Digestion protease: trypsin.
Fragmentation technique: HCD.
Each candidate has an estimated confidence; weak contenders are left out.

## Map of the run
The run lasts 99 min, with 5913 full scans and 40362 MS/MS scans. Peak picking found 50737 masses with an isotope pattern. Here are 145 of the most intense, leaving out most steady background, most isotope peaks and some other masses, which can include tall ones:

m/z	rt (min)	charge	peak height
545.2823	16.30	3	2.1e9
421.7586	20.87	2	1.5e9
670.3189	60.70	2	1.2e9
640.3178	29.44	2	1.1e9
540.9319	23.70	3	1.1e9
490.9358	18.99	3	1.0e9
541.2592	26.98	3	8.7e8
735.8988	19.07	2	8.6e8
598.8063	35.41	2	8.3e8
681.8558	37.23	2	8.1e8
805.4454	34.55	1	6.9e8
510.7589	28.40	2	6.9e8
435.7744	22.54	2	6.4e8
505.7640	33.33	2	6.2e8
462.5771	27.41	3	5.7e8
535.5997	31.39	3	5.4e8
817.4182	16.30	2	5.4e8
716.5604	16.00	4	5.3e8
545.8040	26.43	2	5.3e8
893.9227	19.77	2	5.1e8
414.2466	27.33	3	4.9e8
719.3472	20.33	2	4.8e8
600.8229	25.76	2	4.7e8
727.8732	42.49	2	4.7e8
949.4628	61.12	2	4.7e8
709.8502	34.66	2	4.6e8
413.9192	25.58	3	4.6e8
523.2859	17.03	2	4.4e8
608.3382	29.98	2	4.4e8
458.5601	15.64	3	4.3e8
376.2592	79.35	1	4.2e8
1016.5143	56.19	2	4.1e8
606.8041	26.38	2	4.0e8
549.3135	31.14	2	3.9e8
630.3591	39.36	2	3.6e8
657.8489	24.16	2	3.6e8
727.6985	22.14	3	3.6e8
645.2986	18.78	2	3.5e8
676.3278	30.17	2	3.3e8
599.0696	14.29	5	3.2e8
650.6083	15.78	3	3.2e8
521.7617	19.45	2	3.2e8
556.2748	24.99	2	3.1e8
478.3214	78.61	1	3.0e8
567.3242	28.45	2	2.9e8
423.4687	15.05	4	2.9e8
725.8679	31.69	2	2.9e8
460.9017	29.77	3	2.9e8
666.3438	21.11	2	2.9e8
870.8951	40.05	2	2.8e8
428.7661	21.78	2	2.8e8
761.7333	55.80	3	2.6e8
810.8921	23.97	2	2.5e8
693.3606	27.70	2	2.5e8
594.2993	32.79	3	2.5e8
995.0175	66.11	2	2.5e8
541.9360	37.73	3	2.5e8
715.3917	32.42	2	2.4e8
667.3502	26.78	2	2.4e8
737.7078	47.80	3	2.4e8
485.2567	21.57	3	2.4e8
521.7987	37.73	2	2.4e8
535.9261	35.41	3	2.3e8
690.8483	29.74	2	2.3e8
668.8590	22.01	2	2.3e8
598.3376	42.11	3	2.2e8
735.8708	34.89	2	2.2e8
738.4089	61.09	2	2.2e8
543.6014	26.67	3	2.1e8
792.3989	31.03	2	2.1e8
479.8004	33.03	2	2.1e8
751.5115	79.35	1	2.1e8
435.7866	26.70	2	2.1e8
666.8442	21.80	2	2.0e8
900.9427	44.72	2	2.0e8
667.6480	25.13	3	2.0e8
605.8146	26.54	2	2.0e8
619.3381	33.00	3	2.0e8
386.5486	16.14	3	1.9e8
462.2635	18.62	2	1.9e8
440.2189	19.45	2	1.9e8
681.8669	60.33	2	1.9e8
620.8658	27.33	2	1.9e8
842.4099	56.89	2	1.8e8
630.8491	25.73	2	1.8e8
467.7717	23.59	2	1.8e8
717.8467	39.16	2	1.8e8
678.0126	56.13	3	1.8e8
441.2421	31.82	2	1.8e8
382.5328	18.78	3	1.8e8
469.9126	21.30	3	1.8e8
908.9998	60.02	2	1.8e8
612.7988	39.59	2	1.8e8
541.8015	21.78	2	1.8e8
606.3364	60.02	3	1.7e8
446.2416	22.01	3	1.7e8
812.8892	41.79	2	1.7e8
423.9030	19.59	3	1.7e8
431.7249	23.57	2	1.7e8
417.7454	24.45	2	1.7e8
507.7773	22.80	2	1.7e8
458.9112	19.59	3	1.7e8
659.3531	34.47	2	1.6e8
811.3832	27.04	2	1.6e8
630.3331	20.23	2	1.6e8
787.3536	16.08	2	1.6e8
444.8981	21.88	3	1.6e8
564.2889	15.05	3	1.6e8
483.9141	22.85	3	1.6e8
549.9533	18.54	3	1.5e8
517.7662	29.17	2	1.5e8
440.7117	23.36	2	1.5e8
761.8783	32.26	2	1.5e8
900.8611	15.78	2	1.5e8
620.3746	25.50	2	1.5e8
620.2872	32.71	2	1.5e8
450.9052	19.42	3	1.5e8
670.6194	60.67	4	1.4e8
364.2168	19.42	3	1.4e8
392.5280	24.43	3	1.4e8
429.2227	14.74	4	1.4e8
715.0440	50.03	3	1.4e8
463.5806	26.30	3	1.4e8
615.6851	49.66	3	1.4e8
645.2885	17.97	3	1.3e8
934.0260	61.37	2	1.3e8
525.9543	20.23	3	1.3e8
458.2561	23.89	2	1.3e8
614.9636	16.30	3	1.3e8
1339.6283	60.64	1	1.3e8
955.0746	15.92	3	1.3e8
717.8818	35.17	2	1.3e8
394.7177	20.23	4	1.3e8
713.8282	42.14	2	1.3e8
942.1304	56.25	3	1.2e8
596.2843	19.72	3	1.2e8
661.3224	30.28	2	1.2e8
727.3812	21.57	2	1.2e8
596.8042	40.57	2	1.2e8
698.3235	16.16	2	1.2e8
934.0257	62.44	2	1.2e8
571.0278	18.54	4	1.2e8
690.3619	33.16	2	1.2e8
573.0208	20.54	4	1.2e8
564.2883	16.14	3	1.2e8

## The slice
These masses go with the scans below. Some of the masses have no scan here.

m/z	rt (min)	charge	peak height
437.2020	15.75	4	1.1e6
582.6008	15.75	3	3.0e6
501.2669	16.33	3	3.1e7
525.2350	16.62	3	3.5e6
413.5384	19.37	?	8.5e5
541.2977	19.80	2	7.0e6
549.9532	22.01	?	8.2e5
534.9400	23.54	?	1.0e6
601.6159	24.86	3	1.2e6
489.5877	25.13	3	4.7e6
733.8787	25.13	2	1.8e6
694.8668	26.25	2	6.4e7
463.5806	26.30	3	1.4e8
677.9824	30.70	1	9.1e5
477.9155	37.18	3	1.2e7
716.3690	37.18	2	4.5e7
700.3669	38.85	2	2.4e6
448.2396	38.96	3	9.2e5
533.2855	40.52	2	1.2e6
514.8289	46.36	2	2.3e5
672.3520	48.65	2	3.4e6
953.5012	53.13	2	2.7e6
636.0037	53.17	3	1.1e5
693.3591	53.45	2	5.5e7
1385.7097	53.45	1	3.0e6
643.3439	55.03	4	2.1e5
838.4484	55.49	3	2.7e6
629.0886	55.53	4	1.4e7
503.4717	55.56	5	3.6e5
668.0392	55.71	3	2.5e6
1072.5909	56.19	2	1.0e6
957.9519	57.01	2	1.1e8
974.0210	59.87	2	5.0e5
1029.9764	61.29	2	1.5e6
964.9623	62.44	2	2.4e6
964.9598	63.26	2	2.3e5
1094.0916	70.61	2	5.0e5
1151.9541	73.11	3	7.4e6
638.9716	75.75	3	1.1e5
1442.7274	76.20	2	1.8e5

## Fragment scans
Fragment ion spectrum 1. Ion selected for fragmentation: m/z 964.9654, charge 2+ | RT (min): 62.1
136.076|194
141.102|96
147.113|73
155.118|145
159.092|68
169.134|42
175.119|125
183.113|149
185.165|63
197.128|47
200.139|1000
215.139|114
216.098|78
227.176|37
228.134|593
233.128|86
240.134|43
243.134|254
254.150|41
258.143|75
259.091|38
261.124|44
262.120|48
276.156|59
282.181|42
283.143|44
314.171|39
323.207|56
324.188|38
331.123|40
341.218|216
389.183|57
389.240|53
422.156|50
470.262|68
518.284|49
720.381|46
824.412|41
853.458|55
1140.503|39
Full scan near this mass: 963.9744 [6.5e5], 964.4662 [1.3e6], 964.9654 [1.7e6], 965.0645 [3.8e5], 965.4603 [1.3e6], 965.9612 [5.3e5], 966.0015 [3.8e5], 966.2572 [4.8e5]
Fragment matches: 147.113 -> y1, 276.156 -> y2, 389.240 -> y3, 518.284 -> y4, 824.412 -> y6, 228.134 -> b2, 341.218 -> b3, 470.262 -> b4, 258.143 -> y2-H2O, 323.207 -> b3-H2O, 324.188 -> b3-NH3, 200.139 -> a2, 215.139 -> internal LE-CO, 216.098 -> internal NT, 227.176 -> internal IL, 243.134 -> internal LE, 262.120 -> internal FN, 314.171 -> internal LEA, 331.123 -> internal NTD, 422.156 -> internal DYE(me), 136.076 -> immonium Y
Shortlist:
1. NILEASFNTDYE(me)EIEK	0.75

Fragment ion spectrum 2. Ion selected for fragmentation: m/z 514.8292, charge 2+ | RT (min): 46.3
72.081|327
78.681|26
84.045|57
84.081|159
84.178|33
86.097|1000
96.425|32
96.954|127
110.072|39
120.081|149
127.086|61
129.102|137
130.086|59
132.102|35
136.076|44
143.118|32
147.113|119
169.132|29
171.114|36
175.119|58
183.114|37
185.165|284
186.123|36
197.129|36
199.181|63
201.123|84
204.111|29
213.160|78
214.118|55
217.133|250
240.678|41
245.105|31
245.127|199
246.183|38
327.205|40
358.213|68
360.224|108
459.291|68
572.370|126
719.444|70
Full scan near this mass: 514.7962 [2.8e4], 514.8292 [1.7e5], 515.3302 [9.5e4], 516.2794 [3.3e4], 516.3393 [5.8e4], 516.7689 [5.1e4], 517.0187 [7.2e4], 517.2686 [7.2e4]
Fragment matches: 147.113 -> y1, 246.183 -> y2, 360.224 -> y3, 459.291 -> y4, 572.370 -> y5, 719.444 -> y6, 213.160 -> b2, 129.102 -> y1-H2O, 130.086 -> y1-NH3, 185.165 -> a2, 169.132 -> internal VP-CO, 186.123 -> internal VN-CO, 197.129 -> internal VP, 214.118 -> internal VN, 217.133 -> internal PF-CO, 245.127 -> internal PF, 327.205 -> internal IVN, 358.213 -> internal PFI, 72.081 -> immonium V, 84.081 -> immonium K-NH3, 86.097 -> immonium L/I, 120.081 -> immonium F
Shortlist:
1. LVPFIVNVK	0.70
2. IPFVIVNVK	0.30
More than one peptide fits the precursor and some of the fragments.

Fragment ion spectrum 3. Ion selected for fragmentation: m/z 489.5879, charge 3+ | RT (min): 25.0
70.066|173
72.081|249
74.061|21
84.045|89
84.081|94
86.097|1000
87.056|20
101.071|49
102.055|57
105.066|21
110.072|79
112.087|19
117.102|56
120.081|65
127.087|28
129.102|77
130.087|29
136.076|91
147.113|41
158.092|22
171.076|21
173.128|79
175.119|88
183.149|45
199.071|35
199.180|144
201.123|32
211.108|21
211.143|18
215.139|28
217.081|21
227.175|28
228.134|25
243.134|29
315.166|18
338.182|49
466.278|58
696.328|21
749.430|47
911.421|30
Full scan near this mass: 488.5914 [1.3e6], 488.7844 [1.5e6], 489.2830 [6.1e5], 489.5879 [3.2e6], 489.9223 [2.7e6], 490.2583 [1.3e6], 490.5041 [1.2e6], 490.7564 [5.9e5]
Fragment matches: 147.113 -> y1, 74.061 -> y1(2+), 466.278 -> y3, 696.328 -> y5, 911.421 -> y7, 227.175 -> b2, 129.102 -> y1-H2O, 130.087 -> y1-NH3, 199.180 -> a2, 173.128 -> internal SL-CO, 199.071 -> internal ES-H2O, 201.123 -> internal SL, 215.139 -> internal LE-CO, 217.081 -> internal ES, 243.134 -> internal LE, 84.045 -> immonium E-H2O, 84.081 -> immonium K-NH3, 86.097 -> immonium L/I, 101.071 -> immonium Q, 102.055 -> immonium E, 112.087 -> immonium R-NH3, 136.076 -> immonium Y
Shortlist:
1. LLESLSQDDYRK	0.90

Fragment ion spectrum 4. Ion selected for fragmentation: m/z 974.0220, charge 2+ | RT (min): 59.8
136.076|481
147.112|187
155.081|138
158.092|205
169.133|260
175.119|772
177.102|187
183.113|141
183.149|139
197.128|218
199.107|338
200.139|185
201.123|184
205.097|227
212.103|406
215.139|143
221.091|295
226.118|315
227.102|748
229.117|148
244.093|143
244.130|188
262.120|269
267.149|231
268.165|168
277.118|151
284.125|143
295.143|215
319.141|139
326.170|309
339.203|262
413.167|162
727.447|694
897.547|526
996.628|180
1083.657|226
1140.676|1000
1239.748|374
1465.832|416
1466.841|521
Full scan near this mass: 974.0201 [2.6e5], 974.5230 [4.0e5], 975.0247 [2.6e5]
Fragment matches: 175.119 -> y1, 727.447 -> y7, 897.547 -> y9, 996.628 -> y10, 1083.657 -> y11, 1140.676 -> y12, 1239.748 -> y13, 1465.832 -> y15, 221.091 -> b2, 158.092 -> y1-NH3, 169.133 -> internal PV-CO, 177.102 -> internal GF-CO, 197.128 -> internal PV, 199.107 -> internal PE-CO, 201.123 -> internal EV-CO, 205.097 -> internal GF, 212.103 -> internal NP, 215.139 -> internal TI, 226.118 -> internal VGS-H2O, 227.102 -> internal PE, 229.117 -> internal EV, 244.130 -> internal VGS, 262.120 -> internal FN, 268.165 -> internal GIP, 319.141 -> internal GFN, 326.170 -> internal PEV, 339.203 -> internal PVAA, 136.076 -> immonium Y, 1466.841 -> y15+i
Shortlist:
1. YGFNPEVGSVGIPVAATIR	0.99

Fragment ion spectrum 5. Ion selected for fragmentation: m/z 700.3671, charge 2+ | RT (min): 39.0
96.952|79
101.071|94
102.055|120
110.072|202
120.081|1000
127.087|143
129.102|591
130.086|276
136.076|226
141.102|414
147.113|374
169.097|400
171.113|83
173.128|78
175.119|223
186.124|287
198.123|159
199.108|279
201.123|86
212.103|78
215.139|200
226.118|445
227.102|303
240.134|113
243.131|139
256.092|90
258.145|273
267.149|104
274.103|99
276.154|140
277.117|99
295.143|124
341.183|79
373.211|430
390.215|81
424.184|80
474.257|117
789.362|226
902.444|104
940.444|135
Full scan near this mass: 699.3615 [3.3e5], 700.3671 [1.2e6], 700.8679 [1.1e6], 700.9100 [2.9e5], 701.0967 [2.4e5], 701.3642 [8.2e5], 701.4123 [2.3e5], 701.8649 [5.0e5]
Fragment matches: 147.113 -> y1, 276.154 -> y2, 373.211 -> y3, 474.257 -> y4, 390.215 -> b3, 129.102 -> y1-H2O, 130.086 -> y1-NH3, 258.145 -> y2-H2O, 102.055 -> immonium E, 120.081 -> immonium F
Shortlist:
1. (cam)-FGKFFEITPEK	0.40
2. FGK(cam)FFEITPEK	0.35
Localization is not certain.

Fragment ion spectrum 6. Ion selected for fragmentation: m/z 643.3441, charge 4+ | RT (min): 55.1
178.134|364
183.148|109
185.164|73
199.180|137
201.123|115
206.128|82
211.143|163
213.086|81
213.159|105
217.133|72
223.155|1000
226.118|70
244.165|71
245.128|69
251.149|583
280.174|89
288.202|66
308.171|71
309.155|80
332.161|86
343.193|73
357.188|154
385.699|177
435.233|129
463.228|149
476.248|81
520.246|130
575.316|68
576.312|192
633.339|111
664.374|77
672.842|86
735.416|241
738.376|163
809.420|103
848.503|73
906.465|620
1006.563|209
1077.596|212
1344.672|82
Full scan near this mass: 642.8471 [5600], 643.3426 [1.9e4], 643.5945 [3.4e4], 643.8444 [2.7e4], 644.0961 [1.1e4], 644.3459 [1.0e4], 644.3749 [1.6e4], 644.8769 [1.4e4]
Fragment matches: 476.248 -> y4, 575.316 -> y5, 738.376 -> y6, 809.420 -> y7, 906.465 -> y8, 1344.672 -> y11, 672.842 -> y11(2+), 251.149 -> b2, 463.228 -> b4, 576.312 -> b5, 357.188 -> b6(2+), 223.155 -> a2, 435.233 -> a4, 183.148 -> internal IP-CO, 185.164 -> internal VL-CO, 201.123 -> internal IS, 211.143 -> internal IP, 213.086 -> internal PD, 213.159 -> internal VL, 217.133 -> internal PF-CO, 245.128 -> internal PF, 332.161 -> internal PAY
Shortlist:
1. HIPDLHVLISTPFH(cam)PAYVTAER	0.25
2. HIPDLH(cam)VLISTPFHPAYVTAER	0.10
Localization is not certain.

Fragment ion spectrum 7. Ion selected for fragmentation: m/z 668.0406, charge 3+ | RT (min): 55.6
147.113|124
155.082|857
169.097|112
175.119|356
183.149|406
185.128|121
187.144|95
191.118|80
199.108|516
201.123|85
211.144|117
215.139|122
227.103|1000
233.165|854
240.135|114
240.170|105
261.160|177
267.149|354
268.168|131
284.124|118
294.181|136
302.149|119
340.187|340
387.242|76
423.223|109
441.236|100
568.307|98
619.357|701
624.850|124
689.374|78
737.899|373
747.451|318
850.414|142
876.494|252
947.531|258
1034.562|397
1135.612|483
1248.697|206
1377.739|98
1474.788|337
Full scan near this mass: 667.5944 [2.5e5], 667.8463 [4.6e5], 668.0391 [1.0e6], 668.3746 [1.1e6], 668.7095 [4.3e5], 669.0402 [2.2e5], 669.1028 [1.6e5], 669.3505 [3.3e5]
Fragment matches: 175.119 -> y1, 619.357 -> y5, 747.451 -> y6, 876.494 -> y7, 947.531 -> y8, 1034.562 -> y9, 1135.612 -> y10, 568.307 -> y10(2+), 1248.697 -> y11, 624.850 -> y11(2+), 1377.739 -> y12, 689.374 -> y12(2+), 1474.788 -> y13, 737.899 -> y13(2+), 261.160 -> b2, 233.165 -> a2, 155.082 -> internal GP, 169.097 -> internal PA, 183.149 -> internal PL-CO, 185.128 -> internal AL, 187.144 -> internal LT-CO, 199.108 -> internal PE-CO, 211.144 -> internal PL, 215.139 -> internal LT, 227.103 -> internal PE, 268.168 -> internal GPL, 302.149 -> internal FGP, 340.187 -> internal LPE, 441.236 -> internal PELT
Shortlist:
1. LFGPLPELTSAEKPALYR	0.99

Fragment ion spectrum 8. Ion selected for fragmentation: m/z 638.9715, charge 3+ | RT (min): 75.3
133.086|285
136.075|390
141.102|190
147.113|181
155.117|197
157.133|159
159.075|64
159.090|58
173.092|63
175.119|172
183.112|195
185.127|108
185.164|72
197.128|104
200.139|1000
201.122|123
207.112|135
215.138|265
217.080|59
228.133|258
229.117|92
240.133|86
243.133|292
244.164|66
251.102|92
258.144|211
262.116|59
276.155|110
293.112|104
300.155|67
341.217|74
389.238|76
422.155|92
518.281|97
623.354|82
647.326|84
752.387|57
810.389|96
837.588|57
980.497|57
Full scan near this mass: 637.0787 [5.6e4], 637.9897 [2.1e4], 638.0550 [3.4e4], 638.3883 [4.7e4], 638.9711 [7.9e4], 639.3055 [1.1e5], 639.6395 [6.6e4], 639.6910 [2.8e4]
Fragment matches: 147.113 -> y1, 276.155 -> y2, 389.238 -> y3, 518.281 -> y4, 647.326 -> y5, 810.389 -> y6, 228.133 -> b2, 341.217 -> b3, 258.144 -> y2-H2O, 200.139 -> a2, 159.075 -> internal AS, 215.138 -> internal LE-CO, 217.080 -> internal TD, 243.133 -> internal LE, 262.116 -> internal FN, 293.112 -> internal YE, 422.155 -> internal YEE, 136.075 -> immonium Y
Shortlist:
1. NILEASFNTDYEEIEK	0.99

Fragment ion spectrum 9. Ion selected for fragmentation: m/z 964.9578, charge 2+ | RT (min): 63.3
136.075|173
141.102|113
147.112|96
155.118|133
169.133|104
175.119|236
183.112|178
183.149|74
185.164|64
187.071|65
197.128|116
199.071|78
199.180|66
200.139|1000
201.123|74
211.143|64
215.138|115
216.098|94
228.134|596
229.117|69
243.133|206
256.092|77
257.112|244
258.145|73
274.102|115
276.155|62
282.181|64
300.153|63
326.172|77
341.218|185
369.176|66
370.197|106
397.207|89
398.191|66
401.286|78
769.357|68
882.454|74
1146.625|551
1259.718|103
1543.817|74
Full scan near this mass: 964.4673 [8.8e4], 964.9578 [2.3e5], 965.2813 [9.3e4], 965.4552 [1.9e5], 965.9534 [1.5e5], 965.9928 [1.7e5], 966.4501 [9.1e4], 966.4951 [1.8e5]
Fragment matches: 147.112 -> y1, 276.155 -> y2, 228.134 -> b2, 341.218 -> b3, 258.145 -> y2-H2O, 200.139 -> a2, 136.075 -> immonium Y
Shortlist:
1. NILE(me)ASFNTDYEEIEK	0.10
2. NILEASFNTDYEE(me)IEK	0.10
3. NILEASFNTDYE(me)EIEK	0.10
Localization is not certain.

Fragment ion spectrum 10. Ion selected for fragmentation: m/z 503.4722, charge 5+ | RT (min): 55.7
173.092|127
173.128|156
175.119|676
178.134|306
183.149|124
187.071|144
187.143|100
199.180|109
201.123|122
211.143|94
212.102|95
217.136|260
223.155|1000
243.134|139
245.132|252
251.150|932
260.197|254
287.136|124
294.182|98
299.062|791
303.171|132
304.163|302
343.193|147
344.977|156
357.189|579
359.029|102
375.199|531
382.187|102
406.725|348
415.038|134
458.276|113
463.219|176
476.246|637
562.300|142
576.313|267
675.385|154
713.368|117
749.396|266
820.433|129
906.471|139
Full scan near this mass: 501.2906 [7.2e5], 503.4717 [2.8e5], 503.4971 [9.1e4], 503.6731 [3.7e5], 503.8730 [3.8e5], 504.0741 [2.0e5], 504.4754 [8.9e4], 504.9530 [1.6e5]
Fragment matches: 175.119 -> y1, 304.163 -> y2, 375.199 -> y3, 476.246 -> y4, 906.471 -> y8, 251.150 -> b2, 576.313 -> b5, 713.368 -> b6, 357.189 -> b6(2+), 406.725 -> b7(2+), 287.136 -> y2-NH3, 223.155 -> a2, 173.092 -> internal TA, 173.128 -> internal IS-CO, 183.149 -> internal IP-CO, 201.123 -> internal IS, 211.143 -> internal IP, 382.187 -> internal PFH, 562.300 -> internal PDLHV, 675.385 -> internal PDLHVL
Shortlist:
1. HIPDLHVLISTPFHPAYVTAER	0.90

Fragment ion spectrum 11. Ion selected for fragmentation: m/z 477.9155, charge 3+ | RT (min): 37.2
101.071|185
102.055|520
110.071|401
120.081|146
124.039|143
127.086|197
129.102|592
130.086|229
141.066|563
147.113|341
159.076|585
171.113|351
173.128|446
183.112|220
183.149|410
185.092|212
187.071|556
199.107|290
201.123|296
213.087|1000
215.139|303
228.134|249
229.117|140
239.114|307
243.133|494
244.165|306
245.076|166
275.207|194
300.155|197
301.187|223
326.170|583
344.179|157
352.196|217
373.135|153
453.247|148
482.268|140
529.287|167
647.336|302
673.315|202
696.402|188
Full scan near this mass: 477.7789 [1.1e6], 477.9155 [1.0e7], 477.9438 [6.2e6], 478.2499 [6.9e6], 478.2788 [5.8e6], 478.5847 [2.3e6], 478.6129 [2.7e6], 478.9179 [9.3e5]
Fragment matches: none
Shortlist: unknown

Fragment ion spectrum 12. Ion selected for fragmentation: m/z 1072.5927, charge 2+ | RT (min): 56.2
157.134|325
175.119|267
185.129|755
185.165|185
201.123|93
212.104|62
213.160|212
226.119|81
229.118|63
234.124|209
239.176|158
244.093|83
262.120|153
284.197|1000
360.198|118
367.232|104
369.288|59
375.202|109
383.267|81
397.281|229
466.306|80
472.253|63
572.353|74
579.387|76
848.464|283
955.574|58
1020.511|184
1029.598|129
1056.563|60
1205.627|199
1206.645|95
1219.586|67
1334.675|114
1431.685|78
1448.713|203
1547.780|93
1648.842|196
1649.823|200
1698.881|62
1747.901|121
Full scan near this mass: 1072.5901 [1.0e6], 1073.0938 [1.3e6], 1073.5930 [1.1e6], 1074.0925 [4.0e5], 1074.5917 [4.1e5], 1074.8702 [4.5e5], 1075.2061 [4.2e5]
Fragment matches: 175.119 -> y1, 360.198 -> y3, 572.353 -> y5, 848.464 -> y7, 1020.511 -> y9, 1205.627 -> y11, 1334.675 -> y12, 1448.713 -> y13, 1547.780 -> y14, 1648.842 -> y15, 1747.901 -> y16, 185.129 -> b2, 284.197 -> b3, 397.281 -> b4, 1431.685 -> y13-NH3, 579.387 -> b6-H2O, 157.134 -> a2, 369.288 -> a4, 185.165 -> internal IV-CO, 201.123 -> internal VT, 213.160 -> internal IV, 244.093 -> internal NE
Shortlist:
1. AIVIVTVNEGKGDFELVGQR	0.99

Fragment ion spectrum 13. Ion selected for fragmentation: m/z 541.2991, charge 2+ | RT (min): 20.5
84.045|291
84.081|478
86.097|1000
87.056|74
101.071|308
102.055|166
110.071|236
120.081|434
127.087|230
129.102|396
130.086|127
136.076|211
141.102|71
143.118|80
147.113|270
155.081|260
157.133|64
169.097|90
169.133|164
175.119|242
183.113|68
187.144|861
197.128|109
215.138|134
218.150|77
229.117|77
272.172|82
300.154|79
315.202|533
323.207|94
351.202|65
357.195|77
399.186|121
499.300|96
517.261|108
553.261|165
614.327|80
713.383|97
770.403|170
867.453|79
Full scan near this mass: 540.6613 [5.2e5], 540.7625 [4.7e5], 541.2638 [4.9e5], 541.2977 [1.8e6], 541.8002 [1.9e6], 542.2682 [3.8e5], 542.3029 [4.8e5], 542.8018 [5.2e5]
Fragment matches: 147.113 -> y1, 218.150 -> y2, 315.202 -> y3, 517.261 -> y5, 713.383 -> y7, 357.195 -> y7(2+), 770.403 -> y8, 867.453 -> y9, 215.138 -> b2, 129.102 -> y1-H2O, 130.086 -> y1-NH3, 300.154 -> y6-NH3(2+), 197.128 -> b2-H2O, 351.202 -> b4-H2O, 187.144 -> a2, 127.087 -> internal PG-CO, 141.102 -> internal PA-CO, 155.081 -> internal PG, 169.097 -> internal PA, 399.186 -> internal PVSD, 553.261 -> internal PGPVSD, 84.081 -> immonium K-NH3, 86.097 -> immonium L/I
Shortlist:
1. TLPGPVSDPAK	0.99

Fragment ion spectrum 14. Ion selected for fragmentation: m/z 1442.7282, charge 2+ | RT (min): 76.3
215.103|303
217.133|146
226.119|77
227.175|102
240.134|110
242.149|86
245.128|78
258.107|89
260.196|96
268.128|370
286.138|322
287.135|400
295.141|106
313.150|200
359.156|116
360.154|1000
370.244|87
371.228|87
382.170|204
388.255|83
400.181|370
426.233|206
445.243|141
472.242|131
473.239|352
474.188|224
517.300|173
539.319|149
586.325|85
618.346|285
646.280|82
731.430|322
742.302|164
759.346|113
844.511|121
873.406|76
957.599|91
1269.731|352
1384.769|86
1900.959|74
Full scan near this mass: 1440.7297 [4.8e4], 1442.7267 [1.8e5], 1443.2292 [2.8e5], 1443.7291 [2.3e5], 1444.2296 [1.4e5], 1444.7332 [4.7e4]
Fragment matches: 260.196 -> y2, 388.255 -> y3, 517.300 -> y4, 618.346 -> y5, 731.430 -> y6, 844.511 -> y7, 957.599 -> y8, 1269.731 -> y11, 1384.769 -> y12, 215.103 -> b2, 286.138 -> b3, 400.181 -> b4, 370.244 -> y3-H2O, 371.228 -> y3-NH3, 268.128 -> b3-H2O, 382.170 -> b4-H2O, 742.302 -> b7-NH3, 217.133 -> internal PF-CO, 227.175 -> internal LL, 242.149 -> internal QL, 245.128 -> internal PF, 258.107 -> internal EQ, 287.135 -> internal TAN, 295.141 -> internal PSQ-H2O, 313.150 -> internal PSQ, 359.156 -> internal TEQ, 360.154 -> internal PFD, 426.233 -> internal PSQL, 472.242 -> internal LTEQ, 473.239 -> internal PFDL, 539.319 -> internal PSQLI, 586.325 -> internal PFDLL
Shortlist:
1. (ac)-ATANPFDLLGDDVEDPSQLILTEQLK	0.90

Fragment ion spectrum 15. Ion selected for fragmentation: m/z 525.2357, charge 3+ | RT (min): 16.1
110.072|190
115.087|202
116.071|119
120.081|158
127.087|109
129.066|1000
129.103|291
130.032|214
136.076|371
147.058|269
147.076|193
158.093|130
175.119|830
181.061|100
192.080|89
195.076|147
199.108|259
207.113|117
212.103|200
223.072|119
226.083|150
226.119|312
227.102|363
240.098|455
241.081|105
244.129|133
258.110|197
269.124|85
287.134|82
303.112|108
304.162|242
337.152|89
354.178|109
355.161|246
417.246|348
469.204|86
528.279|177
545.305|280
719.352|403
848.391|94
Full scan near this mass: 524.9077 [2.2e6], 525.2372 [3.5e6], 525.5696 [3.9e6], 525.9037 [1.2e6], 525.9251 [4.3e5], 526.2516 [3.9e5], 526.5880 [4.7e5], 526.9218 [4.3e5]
Fragment matches: 175.119 -> y1, 304.162 -> y2, 417.246 -> y3, 545.305 -> y4, 719.352 -> y5, 848.391 -> y6, 258.110 -> b2, 355.161 -> b3, 158.093 -> y1-NH3, 287.134 -> y2-NH3, 528.279 -> y4-NH3, 240.098 -> b2-H2O, 241.081 -> b2-NH3, 337.152 -> b3-H2O, 199.108 -> internal PE-CO, 226.119 -> internal QP, 227.102 -> internal PE, 303.112 -> internal C(pam)Q, 469.204 -> internal PEQN
Shortlist:
1. EQPEQNEC(pam)QLER	0.90

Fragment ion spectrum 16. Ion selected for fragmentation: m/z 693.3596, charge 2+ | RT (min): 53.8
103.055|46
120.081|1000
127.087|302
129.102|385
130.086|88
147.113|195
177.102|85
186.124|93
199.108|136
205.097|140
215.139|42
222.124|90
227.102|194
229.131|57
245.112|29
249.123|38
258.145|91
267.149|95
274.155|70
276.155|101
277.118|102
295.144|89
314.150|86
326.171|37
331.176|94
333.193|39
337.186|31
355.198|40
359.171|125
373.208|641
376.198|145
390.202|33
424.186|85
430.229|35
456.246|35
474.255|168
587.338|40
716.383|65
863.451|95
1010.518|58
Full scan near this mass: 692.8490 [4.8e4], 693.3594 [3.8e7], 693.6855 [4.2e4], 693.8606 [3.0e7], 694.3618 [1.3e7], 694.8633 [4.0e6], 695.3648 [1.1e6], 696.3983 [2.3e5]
Fragment matches: 147.113 -> y1, 276.155 -> y2, 373.208 -> y3, 474.255 -> y4, 587.338 -> y5, 716.383 -> y6, 863.451 -> y7, 1010.518 -> y8, 205.097 -> b2, 376.198 -> b3, 129.102 -> y1-H2O, 130.086 -> y1-NH3, 258.145 -> y2-H2O, 355.198 -> y3-H2O, 456.246 -> y4-H2O, 359.171 -> b3-NH3, 177.102 -> a2, 199.108 -> internal TP, 215.139 -> internal IT, 227.102 -> internal PE, 229.131 -> internal GK(carb), 249.123 -> internal FE-CO, 267.149 -> internal FF-CO, 277.118 -> internal FE, 295.144 -> internal FF, 390.202 -> internal FEI, 424.186 -> internal FFE, 120.081 -> immonium F
Shortlist:
1. FGK(carb)FFEITPEK	0.90

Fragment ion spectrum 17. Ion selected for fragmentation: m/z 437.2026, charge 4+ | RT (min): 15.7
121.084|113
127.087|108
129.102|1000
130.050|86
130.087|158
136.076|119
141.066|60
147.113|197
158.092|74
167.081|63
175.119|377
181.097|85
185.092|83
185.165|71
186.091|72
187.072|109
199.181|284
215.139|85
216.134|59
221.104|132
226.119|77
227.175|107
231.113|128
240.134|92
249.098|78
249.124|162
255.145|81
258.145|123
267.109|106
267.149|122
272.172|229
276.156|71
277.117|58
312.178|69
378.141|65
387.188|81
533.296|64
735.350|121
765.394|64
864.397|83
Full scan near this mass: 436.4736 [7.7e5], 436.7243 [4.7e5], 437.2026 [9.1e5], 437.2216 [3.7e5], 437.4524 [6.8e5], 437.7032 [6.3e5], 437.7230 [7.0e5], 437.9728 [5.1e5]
Fragment matches: 147.113 -> y1, 276.156 -> y2, 533.296 -> y4, 267.149 -> y4(2+), 735.350 -> y6, 864.397 -> y7, 216.134 -> b2, 129.102 -> y1-H2O, 130.087 -> y1-NH3, 258.145 -> y2-H2O, 387.188 -> y3-H2O, 255.145 -> b3-H2O, 221.104 -> b5-H2O(2+)
Shortlist:
1. SKGEGEFFESDKEEK	0.90

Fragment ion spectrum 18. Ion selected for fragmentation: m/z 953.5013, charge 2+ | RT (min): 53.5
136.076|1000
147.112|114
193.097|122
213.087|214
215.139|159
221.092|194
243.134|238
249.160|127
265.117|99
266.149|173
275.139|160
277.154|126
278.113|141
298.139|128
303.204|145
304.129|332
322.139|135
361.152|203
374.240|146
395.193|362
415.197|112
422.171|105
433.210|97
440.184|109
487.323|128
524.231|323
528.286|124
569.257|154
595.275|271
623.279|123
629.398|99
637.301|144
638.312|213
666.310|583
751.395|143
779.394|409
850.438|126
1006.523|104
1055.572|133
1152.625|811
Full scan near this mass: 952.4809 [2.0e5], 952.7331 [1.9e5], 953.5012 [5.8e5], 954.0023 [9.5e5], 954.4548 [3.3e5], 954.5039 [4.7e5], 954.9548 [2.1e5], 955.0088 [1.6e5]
Fragment matches: 147.112 -> y1, 303.204 -> y3, 374.240 -> y4, 487.323 -> y5, 629.398 -> y7, 1055.572 -> y11, 528.286 -> y11(2+), 1152.625 -> y12, 623.279 -> b6-H2O, 266.149 -> internal PPA, 278.113 -> internal GYG, 298.139 -> internal PAE, 304.129 -> internal YGT-H2O, 322.139 -> internal YGT, 395.193 -> internal PPAE, 524.231 -> internal PPAEE, 569.257 -> internal PAEEAA, 595.275 -> internal PPAEEA, 136.076 -> immonium Y
Shortlist:
1. VGYGTYLPPAEEAAIAGVK	0.90

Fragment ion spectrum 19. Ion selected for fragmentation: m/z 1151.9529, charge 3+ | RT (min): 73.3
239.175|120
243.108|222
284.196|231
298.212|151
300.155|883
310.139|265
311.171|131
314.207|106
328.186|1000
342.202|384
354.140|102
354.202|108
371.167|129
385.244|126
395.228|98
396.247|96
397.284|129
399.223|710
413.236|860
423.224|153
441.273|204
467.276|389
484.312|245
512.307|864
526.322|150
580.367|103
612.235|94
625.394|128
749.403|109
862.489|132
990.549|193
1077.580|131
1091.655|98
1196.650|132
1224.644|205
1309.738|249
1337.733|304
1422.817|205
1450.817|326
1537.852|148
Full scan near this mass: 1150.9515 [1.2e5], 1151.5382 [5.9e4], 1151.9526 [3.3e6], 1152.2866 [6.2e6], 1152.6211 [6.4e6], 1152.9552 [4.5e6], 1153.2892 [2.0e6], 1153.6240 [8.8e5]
Fragment matches: 310.139 -> y3, 423.224 -> y4, 328.186 -> b3, 441.273 -> b4, 512.307 -> b5, 625.394 -> b6, 1091.655 -> b10, 484.312 -> a5, 298.212 -> internal LAI, 300.155 -> internal DLA, 311.171 -> internal PVN, 314.207 -> internal LLS, 342.202 -> internal LDL, 371.167 -> internal QNQ, 413.236 -> internal LDLA, 467.276 -> internal PVNR
Shortlist:
1. VLDLAIPVNRPGQIQSFLLSGNQNQQSILSGF	0.30
2. VLDLAIPVNRPGQLQSFLLSGNQNQQSILSGF	0.30
The sequence fits with Ile and with Leu.

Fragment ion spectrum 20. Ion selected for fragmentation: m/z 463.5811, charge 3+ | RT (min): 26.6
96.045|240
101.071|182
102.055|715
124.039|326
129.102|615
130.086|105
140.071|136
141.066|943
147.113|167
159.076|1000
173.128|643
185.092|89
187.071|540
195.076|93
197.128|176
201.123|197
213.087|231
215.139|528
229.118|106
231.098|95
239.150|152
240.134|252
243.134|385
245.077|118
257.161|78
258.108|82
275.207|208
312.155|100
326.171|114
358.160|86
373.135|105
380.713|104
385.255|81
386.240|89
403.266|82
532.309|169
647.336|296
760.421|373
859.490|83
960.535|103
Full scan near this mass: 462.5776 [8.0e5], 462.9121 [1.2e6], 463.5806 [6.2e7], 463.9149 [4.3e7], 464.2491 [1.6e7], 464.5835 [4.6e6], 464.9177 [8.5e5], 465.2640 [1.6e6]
Fragment matches: 147.113 -> y1, 275.207 -> y2, 403.266 -> y3, 532.309 -> y4, 647.336 -> y5, 760.421 -> y6, 380.713 -> y6(2+), 859.490 -> y7, 960.535 -> y8, 187.071 -> b2, 129.102 -> y1-H2O, 130.086 -> y1-NH3, 385.255 -> y3-H2O, 386.240 -> y3-NH3, 159.076 -> a2, 358.160 -> internal LDE, 373.135 -> internal DEQ, 101.071 -> immonium Q, 102.055 -> immonium E
Shortlist:
1. GELETVLDEQKK	0.99

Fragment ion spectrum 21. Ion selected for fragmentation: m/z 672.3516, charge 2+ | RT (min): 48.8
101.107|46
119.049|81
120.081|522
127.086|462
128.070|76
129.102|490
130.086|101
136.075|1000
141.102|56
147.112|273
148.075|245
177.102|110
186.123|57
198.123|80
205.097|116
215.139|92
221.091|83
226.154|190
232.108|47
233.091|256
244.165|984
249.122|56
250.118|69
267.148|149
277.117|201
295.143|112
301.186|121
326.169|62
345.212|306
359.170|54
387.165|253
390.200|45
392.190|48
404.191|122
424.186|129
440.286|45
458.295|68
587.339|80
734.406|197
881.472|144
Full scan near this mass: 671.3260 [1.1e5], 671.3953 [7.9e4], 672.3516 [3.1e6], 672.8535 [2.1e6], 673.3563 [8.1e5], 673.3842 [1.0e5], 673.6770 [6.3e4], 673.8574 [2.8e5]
Fragment matches: 147.112 -> y1, 587.339 -> y5, 205.097 -> b2, 129.102 -> y1-H2O, 130.086 -> y1-NH3, 177.102 -> a2, 101.107 -> immonium K, 120.081 -> immonium F
Shortlist:
1. FGKFFEITPEK at M+1	0.35

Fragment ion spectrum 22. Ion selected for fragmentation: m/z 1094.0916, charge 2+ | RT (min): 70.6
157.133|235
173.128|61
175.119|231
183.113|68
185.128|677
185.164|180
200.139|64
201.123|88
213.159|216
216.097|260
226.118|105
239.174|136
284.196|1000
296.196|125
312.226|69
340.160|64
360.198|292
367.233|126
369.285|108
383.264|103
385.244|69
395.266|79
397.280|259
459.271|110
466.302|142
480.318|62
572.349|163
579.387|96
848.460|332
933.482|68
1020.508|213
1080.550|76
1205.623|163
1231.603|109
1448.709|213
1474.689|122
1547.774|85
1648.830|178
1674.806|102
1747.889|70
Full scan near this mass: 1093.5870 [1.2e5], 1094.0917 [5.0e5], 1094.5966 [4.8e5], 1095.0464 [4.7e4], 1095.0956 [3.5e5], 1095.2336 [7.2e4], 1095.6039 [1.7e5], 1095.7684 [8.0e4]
Fragment matches: none
Shortlist: unidentified

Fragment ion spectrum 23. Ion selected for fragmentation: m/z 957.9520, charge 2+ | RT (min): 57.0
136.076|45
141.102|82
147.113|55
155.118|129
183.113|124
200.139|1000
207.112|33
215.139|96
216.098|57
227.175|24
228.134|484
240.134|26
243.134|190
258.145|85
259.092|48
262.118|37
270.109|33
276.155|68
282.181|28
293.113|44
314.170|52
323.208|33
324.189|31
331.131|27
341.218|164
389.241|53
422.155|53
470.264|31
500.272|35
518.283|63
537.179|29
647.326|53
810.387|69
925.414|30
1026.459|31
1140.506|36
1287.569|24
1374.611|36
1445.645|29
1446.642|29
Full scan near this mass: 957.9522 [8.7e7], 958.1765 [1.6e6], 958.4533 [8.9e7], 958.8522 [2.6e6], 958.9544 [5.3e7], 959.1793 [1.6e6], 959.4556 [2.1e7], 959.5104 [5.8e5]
Same neutral mass as scan 8, in a different charge state, but 18 min earlier. Shared peaks include scan 8's b2, b3, y1, y2, y3, y4, y5 and y6.
Fragment matches: 147.113 -> y1, 276.155 -> y2, 389.241 -> y3, 518.283 -> y4, 647.326 -> y5, 810.387 -> y6, 925.414 -> y7, 1026.459 -> y8, 1140.506 -> y9, 1287.569 -> y10, 1374.611 -> y11, 1445.645 -> y12, 228.134 -> b2, 341.218 -> b3, 470.264 -> b4, 258.145 -> y2-H2O, 500.272 -> y4-H2O, 323.208 -> b3-H2O, 324.189 -> b3-NH3, 200.139 -> a2, 215.139 -> internal LE-CO, 216.098 -> internal NT, 227.175 -> internal IL, 243.134 -> internal LE, 259.092 -> internal EE, 262.118 -> internal FN, 293.113 -> internal YE, 314.170 -> internal LEA, 422.155 -> internal YEE, 537.179 -> internal DYEE, 136.076 -> immonium Y, 1446.642 -> y12+i
Shortlist:
1. NILEASFNTDYEEIEK	0.99

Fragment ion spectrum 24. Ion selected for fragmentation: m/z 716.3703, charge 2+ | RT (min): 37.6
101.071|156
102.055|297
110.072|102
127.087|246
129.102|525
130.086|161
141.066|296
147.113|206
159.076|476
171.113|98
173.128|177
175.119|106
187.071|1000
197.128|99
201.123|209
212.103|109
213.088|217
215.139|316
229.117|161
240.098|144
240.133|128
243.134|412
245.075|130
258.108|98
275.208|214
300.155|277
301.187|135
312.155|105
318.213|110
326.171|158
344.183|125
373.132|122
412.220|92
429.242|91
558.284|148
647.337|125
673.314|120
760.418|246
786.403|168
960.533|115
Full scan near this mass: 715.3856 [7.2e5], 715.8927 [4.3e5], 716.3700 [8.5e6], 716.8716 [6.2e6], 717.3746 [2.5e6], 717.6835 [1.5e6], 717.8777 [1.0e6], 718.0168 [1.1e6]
Fragment matches: none
Shortlist: not identified

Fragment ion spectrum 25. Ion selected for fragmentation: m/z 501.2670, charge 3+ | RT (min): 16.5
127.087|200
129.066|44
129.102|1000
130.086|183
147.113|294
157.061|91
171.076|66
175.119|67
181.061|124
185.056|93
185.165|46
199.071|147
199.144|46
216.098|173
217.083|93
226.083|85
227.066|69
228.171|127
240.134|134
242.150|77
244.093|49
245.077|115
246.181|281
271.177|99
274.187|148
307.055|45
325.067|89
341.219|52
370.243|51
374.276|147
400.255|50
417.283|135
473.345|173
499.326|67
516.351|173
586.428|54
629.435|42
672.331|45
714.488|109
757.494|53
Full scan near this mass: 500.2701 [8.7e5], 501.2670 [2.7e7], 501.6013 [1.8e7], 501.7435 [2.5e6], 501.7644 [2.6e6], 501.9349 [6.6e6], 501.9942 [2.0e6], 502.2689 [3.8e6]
Fragment matches: 147.113 -> y1, 246.181 -> y2, 417.283 -> y3, 516.351 -> y4, 629.435 -> y5, 757.494 -> y7, 244.093 -> b2, 129.102 -> y1-H2O, 130.086 -> y1-NH3, 228.171 -> y2-H2O, 400.255 -> y3-NH3, 499.326 -> y4-NH3, 226.083 -> b2-H2O, 227.066 -> b2-NH3, 216.098 -> a2, 242.150 -> internal GAI, 341.219 -> internal GAIV, 370.243 -> internal VK(carb)V
Shortlist:
1. NEDEEKGAIVK(carb)VK	0.60
2. NEDEEK(carb)GAIVKVK	0.20
Localization is not certain.

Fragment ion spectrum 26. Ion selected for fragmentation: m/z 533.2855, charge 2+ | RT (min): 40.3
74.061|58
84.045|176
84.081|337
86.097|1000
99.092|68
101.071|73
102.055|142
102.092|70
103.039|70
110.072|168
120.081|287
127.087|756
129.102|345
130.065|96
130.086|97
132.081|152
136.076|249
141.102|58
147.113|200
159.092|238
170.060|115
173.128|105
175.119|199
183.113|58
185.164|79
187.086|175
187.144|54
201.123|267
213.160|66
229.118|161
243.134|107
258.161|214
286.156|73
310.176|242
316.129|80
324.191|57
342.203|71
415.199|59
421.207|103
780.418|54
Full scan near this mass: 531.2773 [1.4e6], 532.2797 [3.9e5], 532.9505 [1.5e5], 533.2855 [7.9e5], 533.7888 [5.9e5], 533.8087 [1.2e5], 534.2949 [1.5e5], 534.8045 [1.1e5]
Fragment matches: 147.113 -> y1, 310.176 -> y2, 780.418 -> y6, 286.156 -> b2, 415.199 -> b3, 129.102 -> y1-H2O, 130.086 -> y1-NH3, 421.207 -> y3-H2O, 258.161 -> a2, 324.191 -> internal EVI-H2O, 342.203 -> internal EVI, 84.045 -> immonium E-H2O, 84.081 -> immonium K-NH3, 86.097 -> immonium L/I, 102.055 -> immonium E, 136.076 -> immonium Y, 159.092 -> immonium W
Shortlist:
1. VWEVIEYK	0.98

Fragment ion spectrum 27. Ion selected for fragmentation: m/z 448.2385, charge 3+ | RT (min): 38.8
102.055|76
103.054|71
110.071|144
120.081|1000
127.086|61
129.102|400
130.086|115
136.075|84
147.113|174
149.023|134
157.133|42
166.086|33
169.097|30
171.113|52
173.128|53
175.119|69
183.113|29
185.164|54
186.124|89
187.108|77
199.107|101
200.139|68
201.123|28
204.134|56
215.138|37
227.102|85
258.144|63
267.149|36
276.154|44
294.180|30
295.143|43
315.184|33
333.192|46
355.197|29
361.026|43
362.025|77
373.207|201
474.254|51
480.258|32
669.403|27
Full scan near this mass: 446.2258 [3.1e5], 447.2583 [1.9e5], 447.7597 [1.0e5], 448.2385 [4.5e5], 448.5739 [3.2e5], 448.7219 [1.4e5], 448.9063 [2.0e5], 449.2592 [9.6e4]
Compared with scan 16, the neutral mass is about 43.01 Da lighter. Shared peaks include that scan's y1, y2, y3 and y4. Moved by the same mass: that scan's b3 to 333.192.
Fragment matches: 147.113 -> y1, 276.154 -> y2, 373.207 -> y3, 187.108 -> y3(2+), 474.254 -> y4, 333.192 -> b3, 480.258 -> b4, 129.102 -> y1-H2O, 130.086 -> y1-NH3, 258.144 -> y2-H2O, 355.197 -> y3-H2O, 315.184 -> b3-H2O, 171.113 -> internal TP-CO, 186.124 -> internal GK, 199.107 -> internal TP, 215.138 -> internal IT, 227.102 -> internal PE, 267.149 -> internal FF-CO, 295.143 -> internal FF, 102.055 -> immonium E, 120.081 -> immonium F
Shortlist:
1. FGKFFEITPEK	0.99

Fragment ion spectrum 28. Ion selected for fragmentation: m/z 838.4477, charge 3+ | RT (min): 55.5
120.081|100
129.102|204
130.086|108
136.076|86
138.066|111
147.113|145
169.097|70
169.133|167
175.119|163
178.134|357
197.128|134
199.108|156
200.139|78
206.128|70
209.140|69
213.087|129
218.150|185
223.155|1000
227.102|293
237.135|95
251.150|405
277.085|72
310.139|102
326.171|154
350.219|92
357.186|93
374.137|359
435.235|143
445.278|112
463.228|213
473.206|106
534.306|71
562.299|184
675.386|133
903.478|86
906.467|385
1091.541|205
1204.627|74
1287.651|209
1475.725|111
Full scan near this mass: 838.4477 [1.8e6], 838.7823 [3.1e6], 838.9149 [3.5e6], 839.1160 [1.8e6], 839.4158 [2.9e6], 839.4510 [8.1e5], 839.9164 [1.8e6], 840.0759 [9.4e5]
The same neutral mass as scan 10, at another charge and at about the same time. Shared peaks include scan 10's b2, b6(2+), y1 and y8.
Fragment matches: 175.119 -> y1, 906.467 -> y8, 1287.651 -> y11, 1475.725 -> y13, 251.150 -> b2, 463.228 -> b4, 357.186 -> b6(2+), 223.155 -> a2, 435.235 -> a4, 350.219 -> internal LHV, 562.299 -> internal PDLHV, 675.386 -> internal PDLHVL, 120.081 -> immonium F, 136.076 -> immonium Y
Shortlist:
1. HIPDLHVLISTPFHPAYVTAER	0.90
Apparently also in the isolation window: VPEM(ox)IGMSELENLAK, 2+, precursor 838.91. Ions: 147.113 -> y1, 197.128 -> b2, 218.150 -> y2, 326.171 -> b3, 445.278 -> y4, 473.206 -> b4, 903.478 -> y8, 1091.541 -> y10, 1204.627 -> y11

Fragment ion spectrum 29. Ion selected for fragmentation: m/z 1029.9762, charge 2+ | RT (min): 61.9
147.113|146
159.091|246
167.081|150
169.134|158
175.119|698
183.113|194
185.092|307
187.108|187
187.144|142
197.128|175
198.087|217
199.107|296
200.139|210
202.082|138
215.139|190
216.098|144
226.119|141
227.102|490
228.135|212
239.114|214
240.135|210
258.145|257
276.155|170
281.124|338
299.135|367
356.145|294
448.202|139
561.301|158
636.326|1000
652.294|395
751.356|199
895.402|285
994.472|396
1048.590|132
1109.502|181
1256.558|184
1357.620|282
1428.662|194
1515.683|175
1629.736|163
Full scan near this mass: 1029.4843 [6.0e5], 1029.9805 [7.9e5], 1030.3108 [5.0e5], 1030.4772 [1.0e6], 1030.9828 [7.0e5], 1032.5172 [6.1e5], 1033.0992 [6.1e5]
Fragment matches: 175.119 -> y1, 636.326 -> y5, 751.356 -> y6, 895.402 -> y8, 994.472 -> y9, 1109.502 -> y10, 1256.558 -> y11, 1357.620 -> y12, 1428.662 -> y13, 1515.683 -> y14, 1629.736 -> y15, 216.098 -> b3, 198.087 -> b3-H2O, 299.135 -> b4-H2O, 187.108 -> internal VS, 187.144 -> internal TL-CO, 197.128 -> internal TL-H2O, 200.139 -> internal LN-CO, 202.082 -> internal NS, 215.139 -> internal TL, 228.135 -> internal LN, 159.091 -> immonium W
Shortlist:
1. GGTTLNSATFDVSGDGFWAR	0.99

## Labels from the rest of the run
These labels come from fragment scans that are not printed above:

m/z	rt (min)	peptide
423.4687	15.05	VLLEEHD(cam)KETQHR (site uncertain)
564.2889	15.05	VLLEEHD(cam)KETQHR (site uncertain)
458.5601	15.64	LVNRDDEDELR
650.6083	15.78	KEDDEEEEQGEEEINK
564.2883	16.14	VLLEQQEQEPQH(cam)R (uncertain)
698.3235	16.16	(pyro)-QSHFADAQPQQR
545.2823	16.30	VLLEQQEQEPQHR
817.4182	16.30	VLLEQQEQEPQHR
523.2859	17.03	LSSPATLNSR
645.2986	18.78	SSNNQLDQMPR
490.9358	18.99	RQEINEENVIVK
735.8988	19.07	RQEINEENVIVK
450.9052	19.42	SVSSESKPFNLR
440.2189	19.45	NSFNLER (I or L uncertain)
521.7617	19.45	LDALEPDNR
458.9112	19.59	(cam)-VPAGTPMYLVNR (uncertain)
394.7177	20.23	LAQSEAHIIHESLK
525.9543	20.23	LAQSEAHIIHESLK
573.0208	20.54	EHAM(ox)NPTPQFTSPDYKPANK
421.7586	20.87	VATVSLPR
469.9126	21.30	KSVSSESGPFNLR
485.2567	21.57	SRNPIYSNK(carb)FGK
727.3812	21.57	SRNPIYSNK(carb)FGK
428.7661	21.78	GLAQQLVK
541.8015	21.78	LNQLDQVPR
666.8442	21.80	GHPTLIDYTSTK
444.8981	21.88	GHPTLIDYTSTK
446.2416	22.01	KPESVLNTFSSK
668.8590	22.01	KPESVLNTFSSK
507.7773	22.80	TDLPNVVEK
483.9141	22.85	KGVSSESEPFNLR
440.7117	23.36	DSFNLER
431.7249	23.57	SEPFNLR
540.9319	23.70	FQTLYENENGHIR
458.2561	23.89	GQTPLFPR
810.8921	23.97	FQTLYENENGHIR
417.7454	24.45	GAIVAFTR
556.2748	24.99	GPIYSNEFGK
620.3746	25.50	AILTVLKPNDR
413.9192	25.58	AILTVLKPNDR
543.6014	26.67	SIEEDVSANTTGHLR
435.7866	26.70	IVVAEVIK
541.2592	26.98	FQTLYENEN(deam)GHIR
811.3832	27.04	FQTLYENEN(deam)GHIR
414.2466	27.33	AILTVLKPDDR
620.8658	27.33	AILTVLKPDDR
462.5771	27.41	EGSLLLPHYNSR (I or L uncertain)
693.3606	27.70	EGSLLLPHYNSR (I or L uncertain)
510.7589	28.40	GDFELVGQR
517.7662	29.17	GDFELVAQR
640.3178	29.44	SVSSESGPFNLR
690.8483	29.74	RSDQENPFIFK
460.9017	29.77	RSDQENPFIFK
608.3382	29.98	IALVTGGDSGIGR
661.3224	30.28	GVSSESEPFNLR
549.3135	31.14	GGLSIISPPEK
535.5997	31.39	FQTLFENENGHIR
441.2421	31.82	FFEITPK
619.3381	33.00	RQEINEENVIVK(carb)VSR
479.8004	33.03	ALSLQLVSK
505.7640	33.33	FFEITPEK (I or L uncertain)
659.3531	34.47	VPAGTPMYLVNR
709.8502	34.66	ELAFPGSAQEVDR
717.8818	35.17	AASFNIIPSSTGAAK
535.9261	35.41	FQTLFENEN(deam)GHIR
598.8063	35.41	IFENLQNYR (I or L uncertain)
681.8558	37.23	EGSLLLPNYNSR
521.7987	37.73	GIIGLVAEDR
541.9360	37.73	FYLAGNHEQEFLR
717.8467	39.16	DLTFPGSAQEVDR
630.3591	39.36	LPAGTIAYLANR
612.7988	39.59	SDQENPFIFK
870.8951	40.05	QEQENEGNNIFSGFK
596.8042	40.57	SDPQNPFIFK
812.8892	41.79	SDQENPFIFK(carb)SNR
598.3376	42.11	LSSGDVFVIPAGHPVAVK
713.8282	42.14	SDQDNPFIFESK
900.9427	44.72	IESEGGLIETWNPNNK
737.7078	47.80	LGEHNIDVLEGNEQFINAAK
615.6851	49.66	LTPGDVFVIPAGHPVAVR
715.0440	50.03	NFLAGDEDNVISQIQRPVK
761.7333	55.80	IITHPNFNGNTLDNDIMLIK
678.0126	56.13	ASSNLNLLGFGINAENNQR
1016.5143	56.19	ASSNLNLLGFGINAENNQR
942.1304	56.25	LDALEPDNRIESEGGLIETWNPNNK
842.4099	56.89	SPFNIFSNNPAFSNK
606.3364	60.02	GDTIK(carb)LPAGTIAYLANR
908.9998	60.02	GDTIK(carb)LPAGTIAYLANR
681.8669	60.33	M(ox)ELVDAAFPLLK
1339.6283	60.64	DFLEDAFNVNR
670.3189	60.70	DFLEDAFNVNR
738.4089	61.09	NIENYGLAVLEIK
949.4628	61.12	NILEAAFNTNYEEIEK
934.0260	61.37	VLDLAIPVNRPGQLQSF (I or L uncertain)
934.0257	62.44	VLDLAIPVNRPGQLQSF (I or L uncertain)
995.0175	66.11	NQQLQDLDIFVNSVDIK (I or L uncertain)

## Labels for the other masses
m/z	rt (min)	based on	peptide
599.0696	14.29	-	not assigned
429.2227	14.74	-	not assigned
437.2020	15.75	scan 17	SKGEGEFFESDKEEK
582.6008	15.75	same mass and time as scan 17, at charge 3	SKGEGEFFESDKEEK
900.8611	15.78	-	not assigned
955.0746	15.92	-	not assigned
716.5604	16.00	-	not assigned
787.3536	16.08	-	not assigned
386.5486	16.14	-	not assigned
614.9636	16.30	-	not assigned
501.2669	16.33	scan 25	NEDEEKGAIVK(carb)VK (site uncertain)
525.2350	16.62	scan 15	EQPEQNEC(pam)QLER
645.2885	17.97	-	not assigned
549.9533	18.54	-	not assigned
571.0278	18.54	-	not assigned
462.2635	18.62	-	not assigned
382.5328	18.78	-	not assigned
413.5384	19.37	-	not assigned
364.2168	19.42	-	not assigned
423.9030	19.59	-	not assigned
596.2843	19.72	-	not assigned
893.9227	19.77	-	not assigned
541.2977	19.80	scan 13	TLPGPVSDPAK
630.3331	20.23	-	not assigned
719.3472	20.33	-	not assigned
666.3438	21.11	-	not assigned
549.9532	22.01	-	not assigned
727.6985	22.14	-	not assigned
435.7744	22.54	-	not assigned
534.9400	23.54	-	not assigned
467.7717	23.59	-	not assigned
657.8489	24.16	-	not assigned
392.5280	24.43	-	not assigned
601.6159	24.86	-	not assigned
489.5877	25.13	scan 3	LLESLSQDDYRK
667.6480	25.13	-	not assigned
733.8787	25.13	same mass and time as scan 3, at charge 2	LLESLSQDDYRK
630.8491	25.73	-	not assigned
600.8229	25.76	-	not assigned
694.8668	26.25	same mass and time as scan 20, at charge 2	GELETVLDEQKK
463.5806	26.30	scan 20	GELETVLDEQKK
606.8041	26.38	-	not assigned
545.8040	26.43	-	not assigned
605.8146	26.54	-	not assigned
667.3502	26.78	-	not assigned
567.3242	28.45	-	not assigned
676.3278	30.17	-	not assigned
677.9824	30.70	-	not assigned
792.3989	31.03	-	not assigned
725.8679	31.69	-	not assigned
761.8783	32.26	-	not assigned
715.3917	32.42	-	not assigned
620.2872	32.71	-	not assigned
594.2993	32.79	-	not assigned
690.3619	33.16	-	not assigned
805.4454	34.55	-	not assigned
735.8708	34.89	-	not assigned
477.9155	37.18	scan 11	not assigned
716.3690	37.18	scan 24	not assigned
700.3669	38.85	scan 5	(cam)-FGKFFEITPEK (only a guess)
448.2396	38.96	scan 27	FGKFFEITPEK
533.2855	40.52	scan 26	VWEVIEYK
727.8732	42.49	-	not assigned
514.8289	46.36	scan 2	LVPFIVNVK (uncertain)
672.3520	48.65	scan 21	FGKFFEITPEK at M+1 (only a guess)
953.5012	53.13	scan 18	VGYGTYLPPAEEAAIAGVK
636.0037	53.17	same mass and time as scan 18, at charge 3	VGYGTYLPPAEEAAIAGVK
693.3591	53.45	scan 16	FGK(carb)FFEITPEK
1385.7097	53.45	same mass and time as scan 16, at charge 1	FGK(carb)FFEITPEK
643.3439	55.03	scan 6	HIPDLHVLISTPFH(cam)PAYVTAER (only a guess)
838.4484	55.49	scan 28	HIPDLHVLISTPFHPAYVTAER
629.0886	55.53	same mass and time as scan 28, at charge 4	HIPDLHVLISTPFHPAYVTAER
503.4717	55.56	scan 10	HIPDLHVLISTPFHPAYVTAER
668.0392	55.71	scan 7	LFGPLPELTSAEKPALYR
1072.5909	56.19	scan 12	AIVIVTVNEGKGDFELVGQR
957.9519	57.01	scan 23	NILEASFNTDYEEIEK
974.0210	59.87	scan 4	YGFNPEVGSVGIPVAATIR
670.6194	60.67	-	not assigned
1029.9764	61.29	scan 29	GGTTLNSATFDVSGDGFWAR
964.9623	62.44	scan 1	NILEASFNTDYE(me)EIEK (uncertain)
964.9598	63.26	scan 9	NILE(me)ASFNTDYEEIEK (only a guess)
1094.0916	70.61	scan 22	not assigned
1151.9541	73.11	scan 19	VLDLAIPVNRPGQIQSFLLSGNQNQQSILSGF (only a guess)
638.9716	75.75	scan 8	NILEASFNTDYEEIEK
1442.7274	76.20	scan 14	(ac)-ATANPFDLLGDDVEDPSQLILTEQLK
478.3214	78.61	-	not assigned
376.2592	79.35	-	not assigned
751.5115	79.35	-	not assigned